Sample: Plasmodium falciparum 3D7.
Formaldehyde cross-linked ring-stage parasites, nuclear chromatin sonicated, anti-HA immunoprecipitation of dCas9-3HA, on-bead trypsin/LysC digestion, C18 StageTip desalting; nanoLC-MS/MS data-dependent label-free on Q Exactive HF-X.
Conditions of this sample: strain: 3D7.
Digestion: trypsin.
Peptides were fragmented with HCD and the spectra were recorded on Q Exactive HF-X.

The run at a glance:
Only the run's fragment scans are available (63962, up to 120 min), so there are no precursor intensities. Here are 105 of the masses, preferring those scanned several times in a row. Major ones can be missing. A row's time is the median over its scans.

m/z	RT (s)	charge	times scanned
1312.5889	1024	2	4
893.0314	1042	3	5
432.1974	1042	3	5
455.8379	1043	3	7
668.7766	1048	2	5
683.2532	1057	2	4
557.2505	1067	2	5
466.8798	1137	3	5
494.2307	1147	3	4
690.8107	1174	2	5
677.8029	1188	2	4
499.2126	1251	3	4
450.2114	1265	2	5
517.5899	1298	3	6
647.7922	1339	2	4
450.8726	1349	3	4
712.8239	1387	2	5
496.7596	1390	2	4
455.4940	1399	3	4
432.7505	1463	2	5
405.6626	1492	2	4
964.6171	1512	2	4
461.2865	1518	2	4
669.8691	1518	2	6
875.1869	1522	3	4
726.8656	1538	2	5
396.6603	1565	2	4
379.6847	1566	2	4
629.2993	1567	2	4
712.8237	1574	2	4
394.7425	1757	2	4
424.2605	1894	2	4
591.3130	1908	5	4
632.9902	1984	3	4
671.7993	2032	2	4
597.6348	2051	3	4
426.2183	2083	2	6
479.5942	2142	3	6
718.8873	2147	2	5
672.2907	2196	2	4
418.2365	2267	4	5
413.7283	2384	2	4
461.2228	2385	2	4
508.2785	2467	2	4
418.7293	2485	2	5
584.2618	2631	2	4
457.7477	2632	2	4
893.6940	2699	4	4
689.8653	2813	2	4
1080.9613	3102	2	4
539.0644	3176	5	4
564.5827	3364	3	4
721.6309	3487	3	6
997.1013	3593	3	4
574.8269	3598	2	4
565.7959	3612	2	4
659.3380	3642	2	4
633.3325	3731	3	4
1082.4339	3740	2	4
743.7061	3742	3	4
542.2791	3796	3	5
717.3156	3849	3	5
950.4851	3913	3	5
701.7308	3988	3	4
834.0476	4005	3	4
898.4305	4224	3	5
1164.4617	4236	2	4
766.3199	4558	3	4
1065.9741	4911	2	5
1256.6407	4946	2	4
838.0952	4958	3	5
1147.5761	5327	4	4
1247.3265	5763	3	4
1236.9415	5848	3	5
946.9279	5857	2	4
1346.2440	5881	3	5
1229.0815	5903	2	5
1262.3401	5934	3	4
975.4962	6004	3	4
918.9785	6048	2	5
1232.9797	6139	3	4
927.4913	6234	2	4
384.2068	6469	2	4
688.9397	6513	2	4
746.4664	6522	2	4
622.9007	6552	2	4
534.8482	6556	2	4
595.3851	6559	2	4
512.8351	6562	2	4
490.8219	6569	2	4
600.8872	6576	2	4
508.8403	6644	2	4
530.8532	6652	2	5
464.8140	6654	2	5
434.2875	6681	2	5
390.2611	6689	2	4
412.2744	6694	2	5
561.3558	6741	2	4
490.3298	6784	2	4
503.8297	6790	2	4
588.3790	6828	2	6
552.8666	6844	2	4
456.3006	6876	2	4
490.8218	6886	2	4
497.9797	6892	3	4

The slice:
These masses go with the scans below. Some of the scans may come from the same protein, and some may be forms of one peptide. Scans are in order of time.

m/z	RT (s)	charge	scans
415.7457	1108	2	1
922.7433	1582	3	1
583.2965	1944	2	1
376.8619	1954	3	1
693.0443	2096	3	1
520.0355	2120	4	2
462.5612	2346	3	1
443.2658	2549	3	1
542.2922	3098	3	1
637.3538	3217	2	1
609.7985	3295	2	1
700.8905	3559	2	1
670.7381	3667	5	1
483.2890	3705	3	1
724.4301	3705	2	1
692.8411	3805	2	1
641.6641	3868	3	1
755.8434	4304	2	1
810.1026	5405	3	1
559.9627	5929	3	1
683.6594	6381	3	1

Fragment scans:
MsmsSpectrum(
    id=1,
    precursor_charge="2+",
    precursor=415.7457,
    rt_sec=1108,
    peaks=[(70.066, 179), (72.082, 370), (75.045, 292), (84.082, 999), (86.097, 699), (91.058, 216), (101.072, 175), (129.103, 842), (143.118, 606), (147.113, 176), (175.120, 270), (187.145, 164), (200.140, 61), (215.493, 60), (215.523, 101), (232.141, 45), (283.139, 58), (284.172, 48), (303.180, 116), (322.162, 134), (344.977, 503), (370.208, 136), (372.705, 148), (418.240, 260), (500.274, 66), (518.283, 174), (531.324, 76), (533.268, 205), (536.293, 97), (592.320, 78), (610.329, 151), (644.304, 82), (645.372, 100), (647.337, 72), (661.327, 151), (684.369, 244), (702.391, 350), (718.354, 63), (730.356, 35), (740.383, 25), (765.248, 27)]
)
Best match: KGNISVGR
Assignment confidence: 0.99
Source protein: Eukaryotic translation initiation factor 3 subunit F, putative (PF3D7_0918300, Q8I2X0)
Matched peaks: 84.082 [immonium K-NH3]; 86.097 [immonium L/I]; 72.082 [immonium V]; 702.391 [y7]; 175.120 [y1]; 418.240 [y4]; 684.369 [y7-H2O]; 645.372 [y6]; 531.324 [y5]; 283.139 [b3-NH3]; 232.141 [y2]

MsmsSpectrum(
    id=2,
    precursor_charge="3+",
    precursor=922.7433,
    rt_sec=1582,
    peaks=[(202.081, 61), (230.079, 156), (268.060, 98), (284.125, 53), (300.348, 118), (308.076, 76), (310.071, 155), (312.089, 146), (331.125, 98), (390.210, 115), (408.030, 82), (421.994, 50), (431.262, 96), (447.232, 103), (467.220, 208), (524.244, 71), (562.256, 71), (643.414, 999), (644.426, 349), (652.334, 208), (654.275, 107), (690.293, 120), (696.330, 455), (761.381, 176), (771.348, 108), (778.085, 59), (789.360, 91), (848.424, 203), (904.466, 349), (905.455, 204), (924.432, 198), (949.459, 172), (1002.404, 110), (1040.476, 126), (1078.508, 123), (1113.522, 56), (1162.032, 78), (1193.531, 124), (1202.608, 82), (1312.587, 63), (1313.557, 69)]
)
Best match: NDTNNQTNDLNSNKDETSGSQVTNR
Assignment confidence: 0.90
Source protein: GTP-binding protein, putative (PF3D7_1462300, Q8IKL1)
Matched peaks: 848.424 [y8]; 924.432 [y17-NH3++]; 761.381 [y7]; 949.459 [y9]; 230.079 [b2]; 1040.476 [y19++]; 1193.531 [y11]; 1078.508 [y10]; 390.210 [y3]; 331.125 [b3]; 1313.557 [b12-H2O]; 202.081 [a2]

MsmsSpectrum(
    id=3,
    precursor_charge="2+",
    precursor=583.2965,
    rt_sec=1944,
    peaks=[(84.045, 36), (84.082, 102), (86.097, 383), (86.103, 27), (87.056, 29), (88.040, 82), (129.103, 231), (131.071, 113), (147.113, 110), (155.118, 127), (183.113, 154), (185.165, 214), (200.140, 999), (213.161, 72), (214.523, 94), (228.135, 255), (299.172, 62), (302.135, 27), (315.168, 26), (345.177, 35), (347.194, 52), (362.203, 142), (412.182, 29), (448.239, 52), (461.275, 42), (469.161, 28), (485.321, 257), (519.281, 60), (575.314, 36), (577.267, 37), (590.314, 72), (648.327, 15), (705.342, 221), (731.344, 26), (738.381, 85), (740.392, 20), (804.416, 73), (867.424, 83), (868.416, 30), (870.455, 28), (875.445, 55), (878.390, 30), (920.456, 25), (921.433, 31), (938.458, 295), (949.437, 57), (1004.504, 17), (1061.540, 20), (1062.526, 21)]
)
Best match: NIAEYNVNTK
Assignment confidence: 0.99
Source protein: Small nuclear ribonucleoprotein Sm D1 (PF3D7_1125500, Q8IIA8)
Matched peaks: 200.140 [a2]; 86.097 [immonium L/I]; 938.458 [y8]; 228.135 [b2]; 129.103 [y1-H2O]; 362.203 [y3]; 147.113 [y1]; 84.082 [immonium K-NH3]; 738.381 [y6]; 867.424 [y7]; 299.172 [b3]; 461.275 [y4]; 575.314 [y5]; 84.045 [immonium E-H2O]; 345.177 [y3-NH3]; 921.433 [y8-NH3]; 87.056 [a1]; 315.168 [internal VNT]; 920.456 [y8-H2O]

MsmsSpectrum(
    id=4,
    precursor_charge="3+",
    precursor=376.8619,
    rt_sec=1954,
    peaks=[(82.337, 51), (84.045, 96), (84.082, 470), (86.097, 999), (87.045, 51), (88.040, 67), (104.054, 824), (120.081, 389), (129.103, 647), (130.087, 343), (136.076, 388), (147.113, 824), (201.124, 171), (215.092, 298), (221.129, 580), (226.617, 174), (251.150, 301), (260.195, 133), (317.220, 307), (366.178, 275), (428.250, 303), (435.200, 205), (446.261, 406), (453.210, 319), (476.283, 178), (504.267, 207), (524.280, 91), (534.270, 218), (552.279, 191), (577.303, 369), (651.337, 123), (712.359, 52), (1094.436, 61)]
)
Best match: IHDSVMEGLK
Assignment confidence: 0.99
Source protein: Acyl-CoA synthetase (PF3D7_1238800, Q8I535)
Matched peaks: 86.097 [immonium L/I]; 104.054 [immonium M]; 147.113 [y1]; 129.103 [y1-H2O]; 84.082 [immonium K-NH3]; 446.261 [y4]; 577.303 [y5]; 130.087 [y1-NH3]; 453.210 [b4]; 317.220 [y3]; 428.250 [y4-H2O]; 251.150 [b2]; 366.178 [b3]; 534.270 [b5-H2O]; 435.200 [b8++]; 552.279 [b5]; 260.195 [y2]; 84.045 [immonium E-H2O]; 88.040 [immonium D]

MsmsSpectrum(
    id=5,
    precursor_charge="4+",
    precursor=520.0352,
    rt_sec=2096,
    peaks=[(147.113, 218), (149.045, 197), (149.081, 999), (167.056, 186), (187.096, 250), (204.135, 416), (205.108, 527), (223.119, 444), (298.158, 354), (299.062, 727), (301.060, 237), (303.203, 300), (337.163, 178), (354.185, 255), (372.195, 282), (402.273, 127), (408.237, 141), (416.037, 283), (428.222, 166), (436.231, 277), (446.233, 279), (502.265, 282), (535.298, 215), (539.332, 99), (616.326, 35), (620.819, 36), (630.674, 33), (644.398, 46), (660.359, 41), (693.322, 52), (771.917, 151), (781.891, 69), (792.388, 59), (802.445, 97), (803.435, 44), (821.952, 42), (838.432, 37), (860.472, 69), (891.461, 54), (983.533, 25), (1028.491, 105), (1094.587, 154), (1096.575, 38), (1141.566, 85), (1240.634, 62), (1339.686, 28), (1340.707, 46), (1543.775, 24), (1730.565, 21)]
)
Best match: VAQHVPTLHPHSEELVVGK
Assignment confidence: 0.99
Source protein: Small GTP-binding protein sar1 (PF3D7_0416800, Q8I1S0)
Matched peaks: 204.135 [y2]; 303.203 [y3]; 436.231 [b4]; 147.113 [y1]; 535.298 [b5]; 337.163 [internal AQH]; 1094.587 [y10]; 771.917 [y14++]; 408.237 [a4]; 402.273 [y4]; 781.891 [b14++]; 860.472 [y8]; 693.322 [internal PHSEEL]; 644.398 [y6]; 838.432 [b15++]; 616.326 [y11++]

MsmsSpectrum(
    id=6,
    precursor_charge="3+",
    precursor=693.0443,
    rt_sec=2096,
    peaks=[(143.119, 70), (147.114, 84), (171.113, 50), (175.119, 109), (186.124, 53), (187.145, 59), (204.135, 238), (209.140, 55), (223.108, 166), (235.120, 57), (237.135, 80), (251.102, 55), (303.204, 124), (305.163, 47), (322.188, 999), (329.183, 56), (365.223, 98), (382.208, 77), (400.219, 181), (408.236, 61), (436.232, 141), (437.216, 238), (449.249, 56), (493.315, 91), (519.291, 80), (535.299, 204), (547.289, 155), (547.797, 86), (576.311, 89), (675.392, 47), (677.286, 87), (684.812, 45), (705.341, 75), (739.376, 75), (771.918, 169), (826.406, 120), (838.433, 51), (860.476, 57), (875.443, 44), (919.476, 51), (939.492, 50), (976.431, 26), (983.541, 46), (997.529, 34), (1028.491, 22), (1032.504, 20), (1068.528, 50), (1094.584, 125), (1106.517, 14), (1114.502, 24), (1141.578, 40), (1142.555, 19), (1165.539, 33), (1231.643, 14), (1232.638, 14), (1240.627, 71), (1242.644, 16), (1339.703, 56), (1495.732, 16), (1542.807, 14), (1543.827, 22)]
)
Same neutral mass as scan 5, at another charge and at about the same time. Shared peaks include scan 5's b5, b15++, y1, y2, y3, y8, y10 and y14++.
Best match: VAQHVPTLHPHSEELVVGK
Assignment confidence: 0.99
Source protein: Small GTP-binding protein sar1 (PF3D7_0416800, Q8I1S0)
Matched peaks: 204.135 [y2]; 535.299 [b5]; 771.918 [y14++]; 436.232 [b4]; 1094.584 [y10]; 303.204 [y3]; 547.797 [y10++]; 147.114 [y1]; 143.119 [a2]; 408.236 [a4]; 860.476 [y8]; 449.249 [internal PTLH]; 186.124 [y2-H2O]; 838.433 [b15++]; 171.113 [b2]; 983.541 [b9]; 997.529 [y9]; 1542.807 [y14]; 1232.638 [y11 iso1]; 1231.643 [y11]

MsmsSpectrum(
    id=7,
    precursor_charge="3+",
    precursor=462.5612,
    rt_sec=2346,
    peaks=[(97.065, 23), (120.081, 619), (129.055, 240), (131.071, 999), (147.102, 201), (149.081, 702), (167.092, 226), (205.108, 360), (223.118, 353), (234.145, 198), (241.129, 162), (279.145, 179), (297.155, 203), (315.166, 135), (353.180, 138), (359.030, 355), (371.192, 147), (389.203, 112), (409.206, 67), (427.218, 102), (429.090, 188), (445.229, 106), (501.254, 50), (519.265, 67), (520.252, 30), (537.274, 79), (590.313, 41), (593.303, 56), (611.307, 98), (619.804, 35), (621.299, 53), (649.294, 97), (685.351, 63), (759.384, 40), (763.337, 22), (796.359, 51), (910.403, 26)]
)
Best match: FTRDEFNLESK
Assignment confidence: 0.99
Source protein: Ras-related protein Rab-11A (PF3D7_1320600, Q76NM4)
Matched peaks: 120.081 [immonium F]; 234.145 [y2]; 649.294 [b5]; 621.299 [a5]; 796.359 [b6]; 590.313 [y5]; 619.804 [y10++]; 520.252 [b4]; 910.403 [b7]

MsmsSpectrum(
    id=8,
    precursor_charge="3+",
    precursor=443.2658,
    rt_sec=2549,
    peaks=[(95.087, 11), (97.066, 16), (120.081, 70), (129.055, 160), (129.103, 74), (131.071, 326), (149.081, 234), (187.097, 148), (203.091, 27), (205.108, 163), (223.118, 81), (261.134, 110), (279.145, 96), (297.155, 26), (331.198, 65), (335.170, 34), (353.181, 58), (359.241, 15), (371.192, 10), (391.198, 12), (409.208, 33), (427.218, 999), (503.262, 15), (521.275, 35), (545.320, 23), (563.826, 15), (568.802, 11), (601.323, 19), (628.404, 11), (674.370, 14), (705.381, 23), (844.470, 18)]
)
Best match: KITEEVAIIPSK
Assignment confidence: 0.90
Source protein: 40S ribosomal protein S17, putative (PF3D7_1242700, Q8I502)
Matched peaks: 129.103 [y1-H2O]; 331.198 [y3]; 601.323 [b5]; 628.404 [y6]

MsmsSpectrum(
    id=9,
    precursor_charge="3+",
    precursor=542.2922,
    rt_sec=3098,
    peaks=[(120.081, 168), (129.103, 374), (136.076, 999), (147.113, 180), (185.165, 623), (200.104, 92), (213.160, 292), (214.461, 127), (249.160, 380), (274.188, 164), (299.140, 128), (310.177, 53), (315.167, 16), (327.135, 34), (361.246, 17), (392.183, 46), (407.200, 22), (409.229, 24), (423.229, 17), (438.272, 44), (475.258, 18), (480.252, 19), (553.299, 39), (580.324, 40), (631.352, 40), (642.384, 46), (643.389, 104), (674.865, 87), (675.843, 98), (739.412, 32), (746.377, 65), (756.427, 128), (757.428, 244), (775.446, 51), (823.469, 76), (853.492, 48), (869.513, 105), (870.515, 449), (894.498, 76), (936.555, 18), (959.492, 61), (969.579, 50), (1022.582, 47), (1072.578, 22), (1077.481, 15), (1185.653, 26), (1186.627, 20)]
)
Best match: LYYYKDLIDKYK
Assignment confidence: 0.99
Source protein: Acyl-CoA synthetase (PF3D7_1238800, Q8I535)
Matched peaks: 136.076 [immonium Y]; 249.160 [a2]; 129.103 [y1-H2O]; 147.113 [y1]; 674.865 [y10++]; 894.498 [y7]; 959.492 [b7]; 310.177 [y2]; 1022.582 [y8]; 438.272 [y3]; 553.299 [y4]; 1185.653 [y9]; 1072.578 [b8]; 480.252 [b7++]

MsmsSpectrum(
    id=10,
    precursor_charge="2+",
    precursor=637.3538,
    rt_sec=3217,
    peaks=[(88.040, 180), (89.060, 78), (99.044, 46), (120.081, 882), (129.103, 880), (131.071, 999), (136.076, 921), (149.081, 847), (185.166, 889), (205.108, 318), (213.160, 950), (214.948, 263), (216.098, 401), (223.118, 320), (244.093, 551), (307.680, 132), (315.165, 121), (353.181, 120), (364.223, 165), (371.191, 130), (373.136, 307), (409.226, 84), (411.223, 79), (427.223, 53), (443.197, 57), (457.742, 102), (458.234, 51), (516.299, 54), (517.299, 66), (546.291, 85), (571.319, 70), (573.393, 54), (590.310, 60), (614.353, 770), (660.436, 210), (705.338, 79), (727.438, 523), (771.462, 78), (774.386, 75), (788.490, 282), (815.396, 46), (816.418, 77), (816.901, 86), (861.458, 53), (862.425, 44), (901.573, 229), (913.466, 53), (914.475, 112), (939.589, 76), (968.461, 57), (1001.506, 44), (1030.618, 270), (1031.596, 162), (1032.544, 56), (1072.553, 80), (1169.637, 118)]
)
Best match: NEEIQSSLILK
Assignment confidence: 0.99
Source protein: protein-histidine N-methyltransferase (PF3D7_1022100, C6S3D3)
Matched peaks: 129.103 [y1-H2O]; 244.093 [b2]; 216.098 [a2]; 373.136 [b3]; 788.490 [y7]; 1030.618 [y9]; 901.573 [y8]; 660.436 [y6]; 771.462 [y7-NH3]; 573.393 [y5]

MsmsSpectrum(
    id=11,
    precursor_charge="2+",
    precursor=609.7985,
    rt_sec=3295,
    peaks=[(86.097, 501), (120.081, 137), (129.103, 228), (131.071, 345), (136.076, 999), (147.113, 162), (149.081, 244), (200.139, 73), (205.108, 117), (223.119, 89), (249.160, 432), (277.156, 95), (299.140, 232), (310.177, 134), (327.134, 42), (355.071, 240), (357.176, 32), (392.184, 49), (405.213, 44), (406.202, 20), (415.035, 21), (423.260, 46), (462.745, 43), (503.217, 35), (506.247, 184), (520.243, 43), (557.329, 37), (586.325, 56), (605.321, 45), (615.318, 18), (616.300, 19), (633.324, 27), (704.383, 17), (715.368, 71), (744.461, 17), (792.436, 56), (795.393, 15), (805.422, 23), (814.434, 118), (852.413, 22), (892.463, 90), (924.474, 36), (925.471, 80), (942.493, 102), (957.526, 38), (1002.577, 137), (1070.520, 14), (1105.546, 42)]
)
Best match: YYSTVVPMMK
Assignment confidence: 0.99
Source protein: Karyopherin beta (PF3D7_0524000, Q8I3M5)
Matched peaks: 136.076 [immonium Y]; 299.140 [a2]; 129.103 [y1-H2O]; 506.247 [y4]; 147.113 [y1]; 892.463 [y8]; 605.321 [y5]; 327.134 [b2]; 704.383 [y6]
Probable co-eluting peptide: LYQVEYIYK (2+), giving 277.156 [b2]; 310.177 [y2]; 405.213 [b3]; 423.260 [y3]; 586.325 [y4]; 633.324 [b5]; 715.368 [y5]; 814.434 [y6]; 942.493 [y7]

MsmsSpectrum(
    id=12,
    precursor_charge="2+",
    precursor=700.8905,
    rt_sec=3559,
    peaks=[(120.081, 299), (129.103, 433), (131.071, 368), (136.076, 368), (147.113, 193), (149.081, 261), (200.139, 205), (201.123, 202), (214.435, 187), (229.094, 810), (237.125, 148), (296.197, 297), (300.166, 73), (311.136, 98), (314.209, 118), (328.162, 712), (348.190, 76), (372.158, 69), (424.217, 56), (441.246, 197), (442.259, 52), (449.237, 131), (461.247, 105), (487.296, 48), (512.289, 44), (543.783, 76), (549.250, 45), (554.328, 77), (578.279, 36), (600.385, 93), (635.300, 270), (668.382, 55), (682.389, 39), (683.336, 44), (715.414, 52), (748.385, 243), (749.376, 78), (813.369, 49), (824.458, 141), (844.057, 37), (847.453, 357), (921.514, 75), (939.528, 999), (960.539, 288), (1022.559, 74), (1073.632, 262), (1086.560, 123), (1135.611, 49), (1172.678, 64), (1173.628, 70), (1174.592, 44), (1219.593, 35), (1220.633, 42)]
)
Best match: NNVLIVIGETGSGK
Assignment confidence: 0.99
Source protein: RNA helicase (PF3D7_1030100, Q8IJA4)
Matched peaks: 229.094 [b2]; 328.162 [b3]; 129.103 [y1-H2O]; 847.453 [y9]; 960.539 [y10]; 635.300 [y7]; 1073.632 [y11]; 748.385 [y8]; 441.246 [b4]; 147.113 [y1]; 449.237 [y5]; 311.136 [b3-NH3]; 554.328 [b5]; 348.190 [y4]; 300.166 [a3]; 424.217 [b4-NH3]; 578.279 [y6]

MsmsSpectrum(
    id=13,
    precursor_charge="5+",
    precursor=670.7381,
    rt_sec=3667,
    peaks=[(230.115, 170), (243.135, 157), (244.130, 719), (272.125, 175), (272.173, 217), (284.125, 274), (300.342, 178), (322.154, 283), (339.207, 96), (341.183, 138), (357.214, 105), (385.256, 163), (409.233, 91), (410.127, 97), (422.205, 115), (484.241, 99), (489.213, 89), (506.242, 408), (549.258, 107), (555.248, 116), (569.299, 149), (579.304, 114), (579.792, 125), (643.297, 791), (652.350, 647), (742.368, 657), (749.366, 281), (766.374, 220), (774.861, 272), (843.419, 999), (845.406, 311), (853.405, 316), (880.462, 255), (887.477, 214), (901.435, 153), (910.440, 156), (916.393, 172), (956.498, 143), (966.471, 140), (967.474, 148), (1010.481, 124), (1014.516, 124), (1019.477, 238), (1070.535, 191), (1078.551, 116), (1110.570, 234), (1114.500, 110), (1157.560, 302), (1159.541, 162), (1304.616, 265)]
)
Best match: IDKPDAASEDELRQHLNLFSNITVHNNMK
Assignment confidence: 0.90
Source protein: Small GTP-binding protein sar1 (PF3D7_0416800, Q8I1S0)
Matched peaks: 843.419 [y7]; 643.297 [y5]; 244.130 [internal DK]; 742.368 [y6]; 506.242 [y4]; 853.405 [b15++]; 1157.560 [y10]; 322.154 [y5++]; 284.125 [internal PDA]; 1304.616 [y11]; 766.374 [y13++]; 1070.535 [y9]; 230.115 [internal AAS]; 243.135 [internal EL]; 901.435 [b16-NH3++]; 569.299 [b5]; 956.498 [y8]; 341.183 [internal DKP]; 1014.516 [b18-H2O++]; 422.205 [y7++]; 357.214 [b3]; 339.207 [b3-H2O]; 489.213 [y4-NH3]

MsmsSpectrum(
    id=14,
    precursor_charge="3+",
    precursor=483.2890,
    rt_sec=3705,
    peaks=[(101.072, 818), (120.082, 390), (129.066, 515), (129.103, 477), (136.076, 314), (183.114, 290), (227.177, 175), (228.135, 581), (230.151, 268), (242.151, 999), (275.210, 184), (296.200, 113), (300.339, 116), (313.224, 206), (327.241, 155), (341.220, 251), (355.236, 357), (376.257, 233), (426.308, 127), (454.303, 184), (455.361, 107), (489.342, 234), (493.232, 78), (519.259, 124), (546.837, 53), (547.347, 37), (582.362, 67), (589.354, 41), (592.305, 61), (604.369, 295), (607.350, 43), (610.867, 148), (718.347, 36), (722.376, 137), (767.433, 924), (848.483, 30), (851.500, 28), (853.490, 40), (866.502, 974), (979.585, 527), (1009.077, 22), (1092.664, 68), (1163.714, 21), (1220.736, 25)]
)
Best match: GAVGALLVYDITKK
Assignment confidence: 0.99
Source protein: Ras-related protein Rab-11A (PF3D7_1320600, Q76NM4)
Matched peaks: 242.151 [internal GAL]; 866.502 [y7]; 767.433 [y6]; 101.072 [a2]; 228.135 [b3]; 979.585 [y8]; 129.066 [b2]; 129.103 [y1-H2O]; 355.236 [internal GALL]; 136.076 [immonium Y]; 604.369 [y5]; 230.151 [internal TK]; 341.220 [internal VGAL]; 489.342 [y4]; 376.257 [y3]; 275.210 [y2]; 227.177 [internal LL]; 610.867 [y11++]; 493.232 [internal YDIT]; 1092.664 [y9]; 582.362 [b7]; 546.837 [y9++]; 848.483 [y7-H2O]; 1220.736 [y11]; 1163.714 [y10]

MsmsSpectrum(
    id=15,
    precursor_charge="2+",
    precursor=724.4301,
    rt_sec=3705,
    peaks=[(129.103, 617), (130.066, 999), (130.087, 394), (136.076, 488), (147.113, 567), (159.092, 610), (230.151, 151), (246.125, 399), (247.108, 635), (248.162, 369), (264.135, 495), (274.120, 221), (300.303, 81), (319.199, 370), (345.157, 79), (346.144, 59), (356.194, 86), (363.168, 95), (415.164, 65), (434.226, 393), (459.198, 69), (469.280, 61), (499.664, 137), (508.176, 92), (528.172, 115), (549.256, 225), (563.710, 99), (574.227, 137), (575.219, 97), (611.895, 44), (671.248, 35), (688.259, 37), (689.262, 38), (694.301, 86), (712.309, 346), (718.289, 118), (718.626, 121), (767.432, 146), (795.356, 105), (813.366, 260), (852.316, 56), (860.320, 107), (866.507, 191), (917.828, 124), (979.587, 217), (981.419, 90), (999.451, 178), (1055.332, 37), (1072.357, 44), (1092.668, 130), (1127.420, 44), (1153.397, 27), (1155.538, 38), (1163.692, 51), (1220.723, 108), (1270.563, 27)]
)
The same neutral mass as scan 14, at another charge and at about the same time. Recurring here: scan 14's y6, y7, y8, y9 and y11.
Best match: GAVGALLVYDITKK
Assignment confidence: 0.95
Source protein: Ras-related protein Rab-11A (PF3D7_1320600, Q76NM4)
Matched peaks: 129.103 [y1-H2O]; 147.113 [y1]; 136.076 [immonium Y]; 130.087 [y1-NH3]; 979.587 [y8]; 866.507 [y7]; 767.432 [y6]; 1092.668 [y9]; 1220.723 [y11]; 356.194 [b5]; 469.280 [b6]

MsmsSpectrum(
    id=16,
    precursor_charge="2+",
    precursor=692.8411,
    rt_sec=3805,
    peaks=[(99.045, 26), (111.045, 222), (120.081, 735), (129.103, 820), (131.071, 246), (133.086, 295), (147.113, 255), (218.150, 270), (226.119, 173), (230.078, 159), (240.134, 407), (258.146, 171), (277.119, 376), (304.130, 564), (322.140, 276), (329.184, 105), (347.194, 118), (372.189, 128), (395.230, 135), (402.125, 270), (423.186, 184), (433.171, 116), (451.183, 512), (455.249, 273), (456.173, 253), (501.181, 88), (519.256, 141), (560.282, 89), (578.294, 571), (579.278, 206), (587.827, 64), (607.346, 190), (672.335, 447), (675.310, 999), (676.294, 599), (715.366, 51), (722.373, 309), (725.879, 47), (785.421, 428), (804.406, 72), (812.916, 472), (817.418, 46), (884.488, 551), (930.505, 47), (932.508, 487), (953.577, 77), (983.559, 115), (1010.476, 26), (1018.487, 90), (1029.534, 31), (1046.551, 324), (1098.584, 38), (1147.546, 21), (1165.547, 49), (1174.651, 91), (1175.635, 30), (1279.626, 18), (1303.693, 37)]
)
Best match: GDNDVVLGGYTFK
Assignment confidence: 0.99
Source protein: Acyl-CoA synthetase (PF3D7_1238800, Q8I535)
Matched peaks: 129.103 [y1-H2O]; 120.081 [immonium F]; 304.130 [internal GYT-H2O]; 884.488 [y8]; 672.335 [y6]; 785.421 [y7]; 322.140 [internal GYT]; 402.125 [b4]; 147.113 [y1]; 395.230 [y3]; 983.559 [y9]; 1098.584 [y10]

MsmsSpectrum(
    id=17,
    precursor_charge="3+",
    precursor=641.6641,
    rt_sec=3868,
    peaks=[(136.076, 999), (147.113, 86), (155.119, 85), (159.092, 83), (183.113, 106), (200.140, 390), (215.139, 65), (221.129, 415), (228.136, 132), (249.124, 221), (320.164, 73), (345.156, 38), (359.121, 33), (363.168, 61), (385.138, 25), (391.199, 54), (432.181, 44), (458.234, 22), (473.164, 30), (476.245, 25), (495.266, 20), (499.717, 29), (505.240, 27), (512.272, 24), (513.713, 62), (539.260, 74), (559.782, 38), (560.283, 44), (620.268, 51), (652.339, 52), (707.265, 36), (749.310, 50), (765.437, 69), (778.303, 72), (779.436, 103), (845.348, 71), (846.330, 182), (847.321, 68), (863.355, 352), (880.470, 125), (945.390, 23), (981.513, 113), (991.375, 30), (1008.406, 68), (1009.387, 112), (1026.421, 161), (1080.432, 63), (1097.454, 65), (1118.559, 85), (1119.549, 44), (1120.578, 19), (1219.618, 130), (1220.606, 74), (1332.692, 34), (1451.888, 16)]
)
Best match: NLNTFITHTDILYNSR at M+1
Assignment confidence: 0.99
Source protein: ER membrane protein complex subunit 1 (PF3D7_0811200, Q8IAU7)
Matched peaks: 136.076 [immonium Y]; 200.140 [a2]; 228.136 [b2]; 1219.618 [y10]; 880.470 [y7]; 981.513 [y8]; 1118.559 [y9]; 539.260 [y4]; 765.437 [y6]; 363.168 [internal NTF]; 391.199 [internal LYN]; 652.339 [y5]; 560.283 [y9++ iso1]; 345.156 [internal NTF-H2O]; 559.782 [y9++]; 1332.692 [y11]

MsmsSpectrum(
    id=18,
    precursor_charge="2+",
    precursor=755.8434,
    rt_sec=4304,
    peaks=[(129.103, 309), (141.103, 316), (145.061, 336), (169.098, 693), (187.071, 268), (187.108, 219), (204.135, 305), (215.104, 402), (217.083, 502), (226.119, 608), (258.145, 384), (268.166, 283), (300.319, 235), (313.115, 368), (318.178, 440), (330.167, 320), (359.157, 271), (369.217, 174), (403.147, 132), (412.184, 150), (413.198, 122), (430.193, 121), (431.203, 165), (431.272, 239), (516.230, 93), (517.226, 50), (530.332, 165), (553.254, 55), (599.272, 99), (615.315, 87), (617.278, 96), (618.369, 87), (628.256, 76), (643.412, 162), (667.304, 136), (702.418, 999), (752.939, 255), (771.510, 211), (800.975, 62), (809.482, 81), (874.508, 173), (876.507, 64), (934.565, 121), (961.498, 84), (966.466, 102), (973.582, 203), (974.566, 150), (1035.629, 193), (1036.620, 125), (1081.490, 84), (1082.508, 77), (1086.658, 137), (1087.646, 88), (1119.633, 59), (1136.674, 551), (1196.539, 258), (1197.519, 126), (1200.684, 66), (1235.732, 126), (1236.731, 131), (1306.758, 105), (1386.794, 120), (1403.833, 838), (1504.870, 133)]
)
Best match: NSIDDWLNNYEK
Assignment confidence: 0.90
Source protein: V-type proton ATPase subunit C (PF3D7_0106100, Q8I280)
Matched peaks: 258.145 [y2-H2O]; 129.103 [y1-H2O]; 412.184 [b4-H2O]; 667.304 [y5]; 430.193 [b4]; 966.466 [y7]; 1081.490 [y8]; 553.254 [y4]

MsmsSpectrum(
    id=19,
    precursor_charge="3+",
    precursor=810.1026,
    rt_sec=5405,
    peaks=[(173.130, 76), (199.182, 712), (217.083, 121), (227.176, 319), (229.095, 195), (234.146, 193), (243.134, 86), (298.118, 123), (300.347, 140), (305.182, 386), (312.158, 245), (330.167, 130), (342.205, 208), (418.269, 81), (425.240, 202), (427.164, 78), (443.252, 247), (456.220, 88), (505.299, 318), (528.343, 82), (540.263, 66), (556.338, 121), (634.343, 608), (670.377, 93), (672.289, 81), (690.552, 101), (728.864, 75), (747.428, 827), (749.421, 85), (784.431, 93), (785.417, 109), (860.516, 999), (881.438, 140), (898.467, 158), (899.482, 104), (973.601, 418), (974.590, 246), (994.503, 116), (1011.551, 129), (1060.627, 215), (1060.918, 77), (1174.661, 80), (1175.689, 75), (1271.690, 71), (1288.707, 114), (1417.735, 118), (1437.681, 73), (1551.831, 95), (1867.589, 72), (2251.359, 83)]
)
Best match: ILDTLNNNLENNSLILESIASK
Assignment confidence: 0.99
Source protein: GTP-binding protein, putative (PF3D7_1462300, Q8IKL1)
Matched peaks: 860.516 [y8]; 747.428 [y7]; 199.182 [a2]; 634.343 [y6]; 973.601 [y9]; 305.182 [y3]; 227.176 [b2]; 505.299 [y5]; 443.252 [b4]; 312.158 [internal LDT-H2O]; 1060.627 [y10]; 342.205 [b3]; 425.240 [b4-H2O]; 229.095 [internal NN]; 234.146 [y2]; 898.467 [b8]; 881.438 [b8-NH3]; 330.167 [internal LDT]; 1011.551 [b9]; 217.083 [internal DT]; 556.338 [b5]; 1417.735 [y13]; 1288.707 [y12]; 670.377 [b6]; 784.431 [b7]; 456.220 [internal LNNN]; 243.134 [internal LE]; 528.343 [a5]; 418.269 [y4]; 1174.661 [y11]; 1437.681 [b13-H2O]; 1271.690 [y12-NH3]

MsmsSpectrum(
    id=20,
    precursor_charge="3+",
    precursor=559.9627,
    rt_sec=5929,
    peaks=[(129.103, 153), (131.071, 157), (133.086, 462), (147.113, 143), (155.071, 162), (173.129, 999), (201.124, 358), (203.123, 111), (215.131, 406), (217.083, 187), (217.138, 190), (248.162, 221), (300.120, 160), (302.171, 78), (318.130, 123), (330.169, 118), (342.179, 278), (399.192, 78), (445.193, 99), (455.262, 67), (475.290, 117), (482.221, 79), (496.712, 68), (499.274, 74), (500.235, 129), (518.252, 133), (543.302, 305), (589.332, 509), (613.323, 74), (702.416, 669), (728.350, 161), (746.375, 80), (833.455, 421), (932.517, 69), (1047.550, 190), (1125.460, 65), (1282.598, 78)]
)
Best match: SLTDTIDVMINNITK
Assignment confidence: 0.99
Source protein: V-type proton ATPase subunit C (PF3D7_0106100, Q8I280)
Matched peaks: 173.129 [a2]; 702.416 [y6]; 589.332 [y5]; 833.455 [y7]; 201.124 [b2]; 342.179 [internal INN]; 248.162 [y2]; 1047.550 [y9]; 217.083 [internal TD]; 728.350 [b7-H2O]; 300.120 [internal TDT-H2O]; 129.103 [y1-H2O]; 147.113 [y1]; 518.252 [b5]; 500.235 [b5-H2O]; 318.130 [internal TDT]; 330.169 [internal LTD]; 475.290 [y4]; 445.193 [internal DTID]; 399.192 [b4-H2O]; 302.171 [b3]; 613.323 [b6-H2O]; 932.517 [y8]; 455.262 [internal INNI]

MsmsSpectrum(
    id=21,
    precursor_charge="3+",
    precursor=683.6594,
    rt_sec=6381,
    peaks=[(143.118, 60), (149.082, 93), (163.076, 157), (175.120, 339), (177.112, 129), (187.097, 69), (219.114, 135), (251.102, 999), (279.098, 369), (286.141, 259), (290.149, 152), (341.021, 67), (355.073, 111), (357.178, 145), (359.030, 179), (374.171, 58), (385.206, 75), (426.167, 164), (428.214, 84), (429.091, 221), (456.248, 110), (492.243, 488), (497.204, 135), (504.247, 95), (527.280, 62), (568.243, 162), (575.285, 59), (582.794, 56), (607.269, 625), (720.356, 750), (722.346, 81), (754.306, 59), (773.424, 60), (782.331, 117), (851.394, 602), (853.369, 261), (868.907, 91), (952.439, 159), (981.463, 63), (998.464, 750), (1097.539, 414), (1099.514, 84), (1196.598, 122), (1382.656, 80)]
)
Best match: DYFAAVDAVVFMIDTTDR
Assignment confidence: 0.99
Source protein: Small GTP-binding protein sar1 (PF3D7_0416800, Q8I1S0)
Matched peaks: 251.102 [a2]; 720.356 [y6]; 998.464 [y8]; 607.269 [y5]; 851.394 [y7]; 492.243 [y4]; 1097.539 [y9]; 279.098 [b2]; 175.120 [y1]; 853.369 [b8]; 286.141 [internal AVD]; 426.167 [b3]; 568.243 [b5]; 952.439 [b9]; 290.149 [y2]; 357.178 [internal AAVD]; 219.114 [internal FA]; 497.204 [b4]; 1196.598 [y10]; 782.331 [b7]; 1382.656 [y12]; 385.206 [internal VDAV]; 187.097 [y3-H2O++]; 374.171 [y3-NH3]

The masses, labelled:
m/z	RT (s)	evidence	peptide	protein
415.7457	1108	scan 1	KGNISVGR	Eukaryotic translation initiation factor 3 subunit F, putative (Q8I2X0)
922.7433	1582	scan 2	NDTNNQTNDLNSNKDETSGSQVTNR	GTP-binding protein, putative (Q8IKL1)
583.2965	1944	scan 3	NIAEYNVNTK	Small nuclear ribonucleoprotein Sm D1 (Q8IIA8)
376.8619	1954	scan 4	IHDSVMEGLK	Acyl-CoA synthetase (Q8I535)
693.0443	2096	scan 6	VAQHVPTLHPHSEELVVGK	Small GTP-binding protein sar1 (Q8I1S0)
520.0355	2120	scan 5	VAQHVPTLHPHSEELVVGK	Small GTP-binding protein sar1 (Q8I1S0)
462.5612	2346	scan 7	FTRDEFNLESK	Ras-related protein Rab-11A (Q76NM4)
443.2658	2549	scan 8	KITEEVAIIPSK	40S ribosomal protein S17, putative (Q8I502)
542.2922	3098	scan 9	LYYYKDLIDKYK	Acyl-CoA synthetase (Q8I535)
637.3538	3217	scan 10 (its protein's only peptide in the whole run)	NEEIQSSLILK	protein-histidine N-methyltransferase (C6S3D3) (rests on one peptide)
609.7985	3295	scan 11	YYSTVVPMMK	Karyopherin beta (Q8I3M5)
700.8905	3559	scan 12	NNVLIVIGETGSGK	RNA helicase (Q8IJA4)
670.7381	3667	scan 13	IDKPDAASEDELRQHLNLFSNITVHNNMK	Small GTP-binding protein sar1 (Q8I1S0)
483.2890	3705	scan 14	GAVGALLVYDITKK	Ras-related protein Rab-11A (Q76NM4)
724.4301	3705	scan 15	GAVGALLVYDITKK	Ras-related protein Rab-11A (Q76NM4)
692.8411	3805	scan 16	GDNDVVLGGYTFK	Acyl-CoA synthetase (Q8I535)
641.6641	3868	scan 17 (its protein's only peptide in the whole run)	NLNTFITHTDILYNSR at M+1	ER membrane protein complex subunit 1 (Q8IAU7) (rests on one peptide)
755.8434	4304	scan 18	NSIDDWLNNYEK	V-type proton ATPase subunit C (Q8I280)
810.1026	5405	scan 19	ILDTLNNNLENNSLILESIASK	GTP-binding protein, putative (Q8IKL1)
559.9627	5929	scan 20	SLTDTIDVMINNITK	V-type proton ATPase subunit C (Q8I280)
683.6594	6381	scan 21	DYFAAVDAVVFMIDTTDR	Small GTP-binding protein sar1 (Q8I1S0)

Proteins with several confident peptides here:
- Scans 2 and 19: 2 peptides of GTP-binding protein, putative (PF3D7_1462300, Q8IKL1). These scans cover residues 361-382 and 564-588 of its 1357 residues.
- Scans 4, 9 and 16: 3 peptides of Acyl-CoA synthetase (PF3D7_1238800, Q8I535). These scans cover residues 101-113, 246-257 and 463-472 of its 792 residues.
- Scans 5, 6, 13 and 21: 3 peptides of Small GTP-binding protein sar1 (PF3D7_0416800, Q8I1S0). These scans cover residues 45-63, 83-100 and 131-159 of its 192 residues.
- Scans 7, 14 and 15: 2 peptides of Ras-related protein Rab-11A (PF3D7_1320600, Q76NM4). These scans cover residues 31-41 and 84-97 of its 216 residues.
- Scans 18 and 20: 2 peptides of V-type proton ATPase subunit C (PF3D7_0106100, Q8I280). These scans cover residues 121-135 and 201-212 of its 383 residues.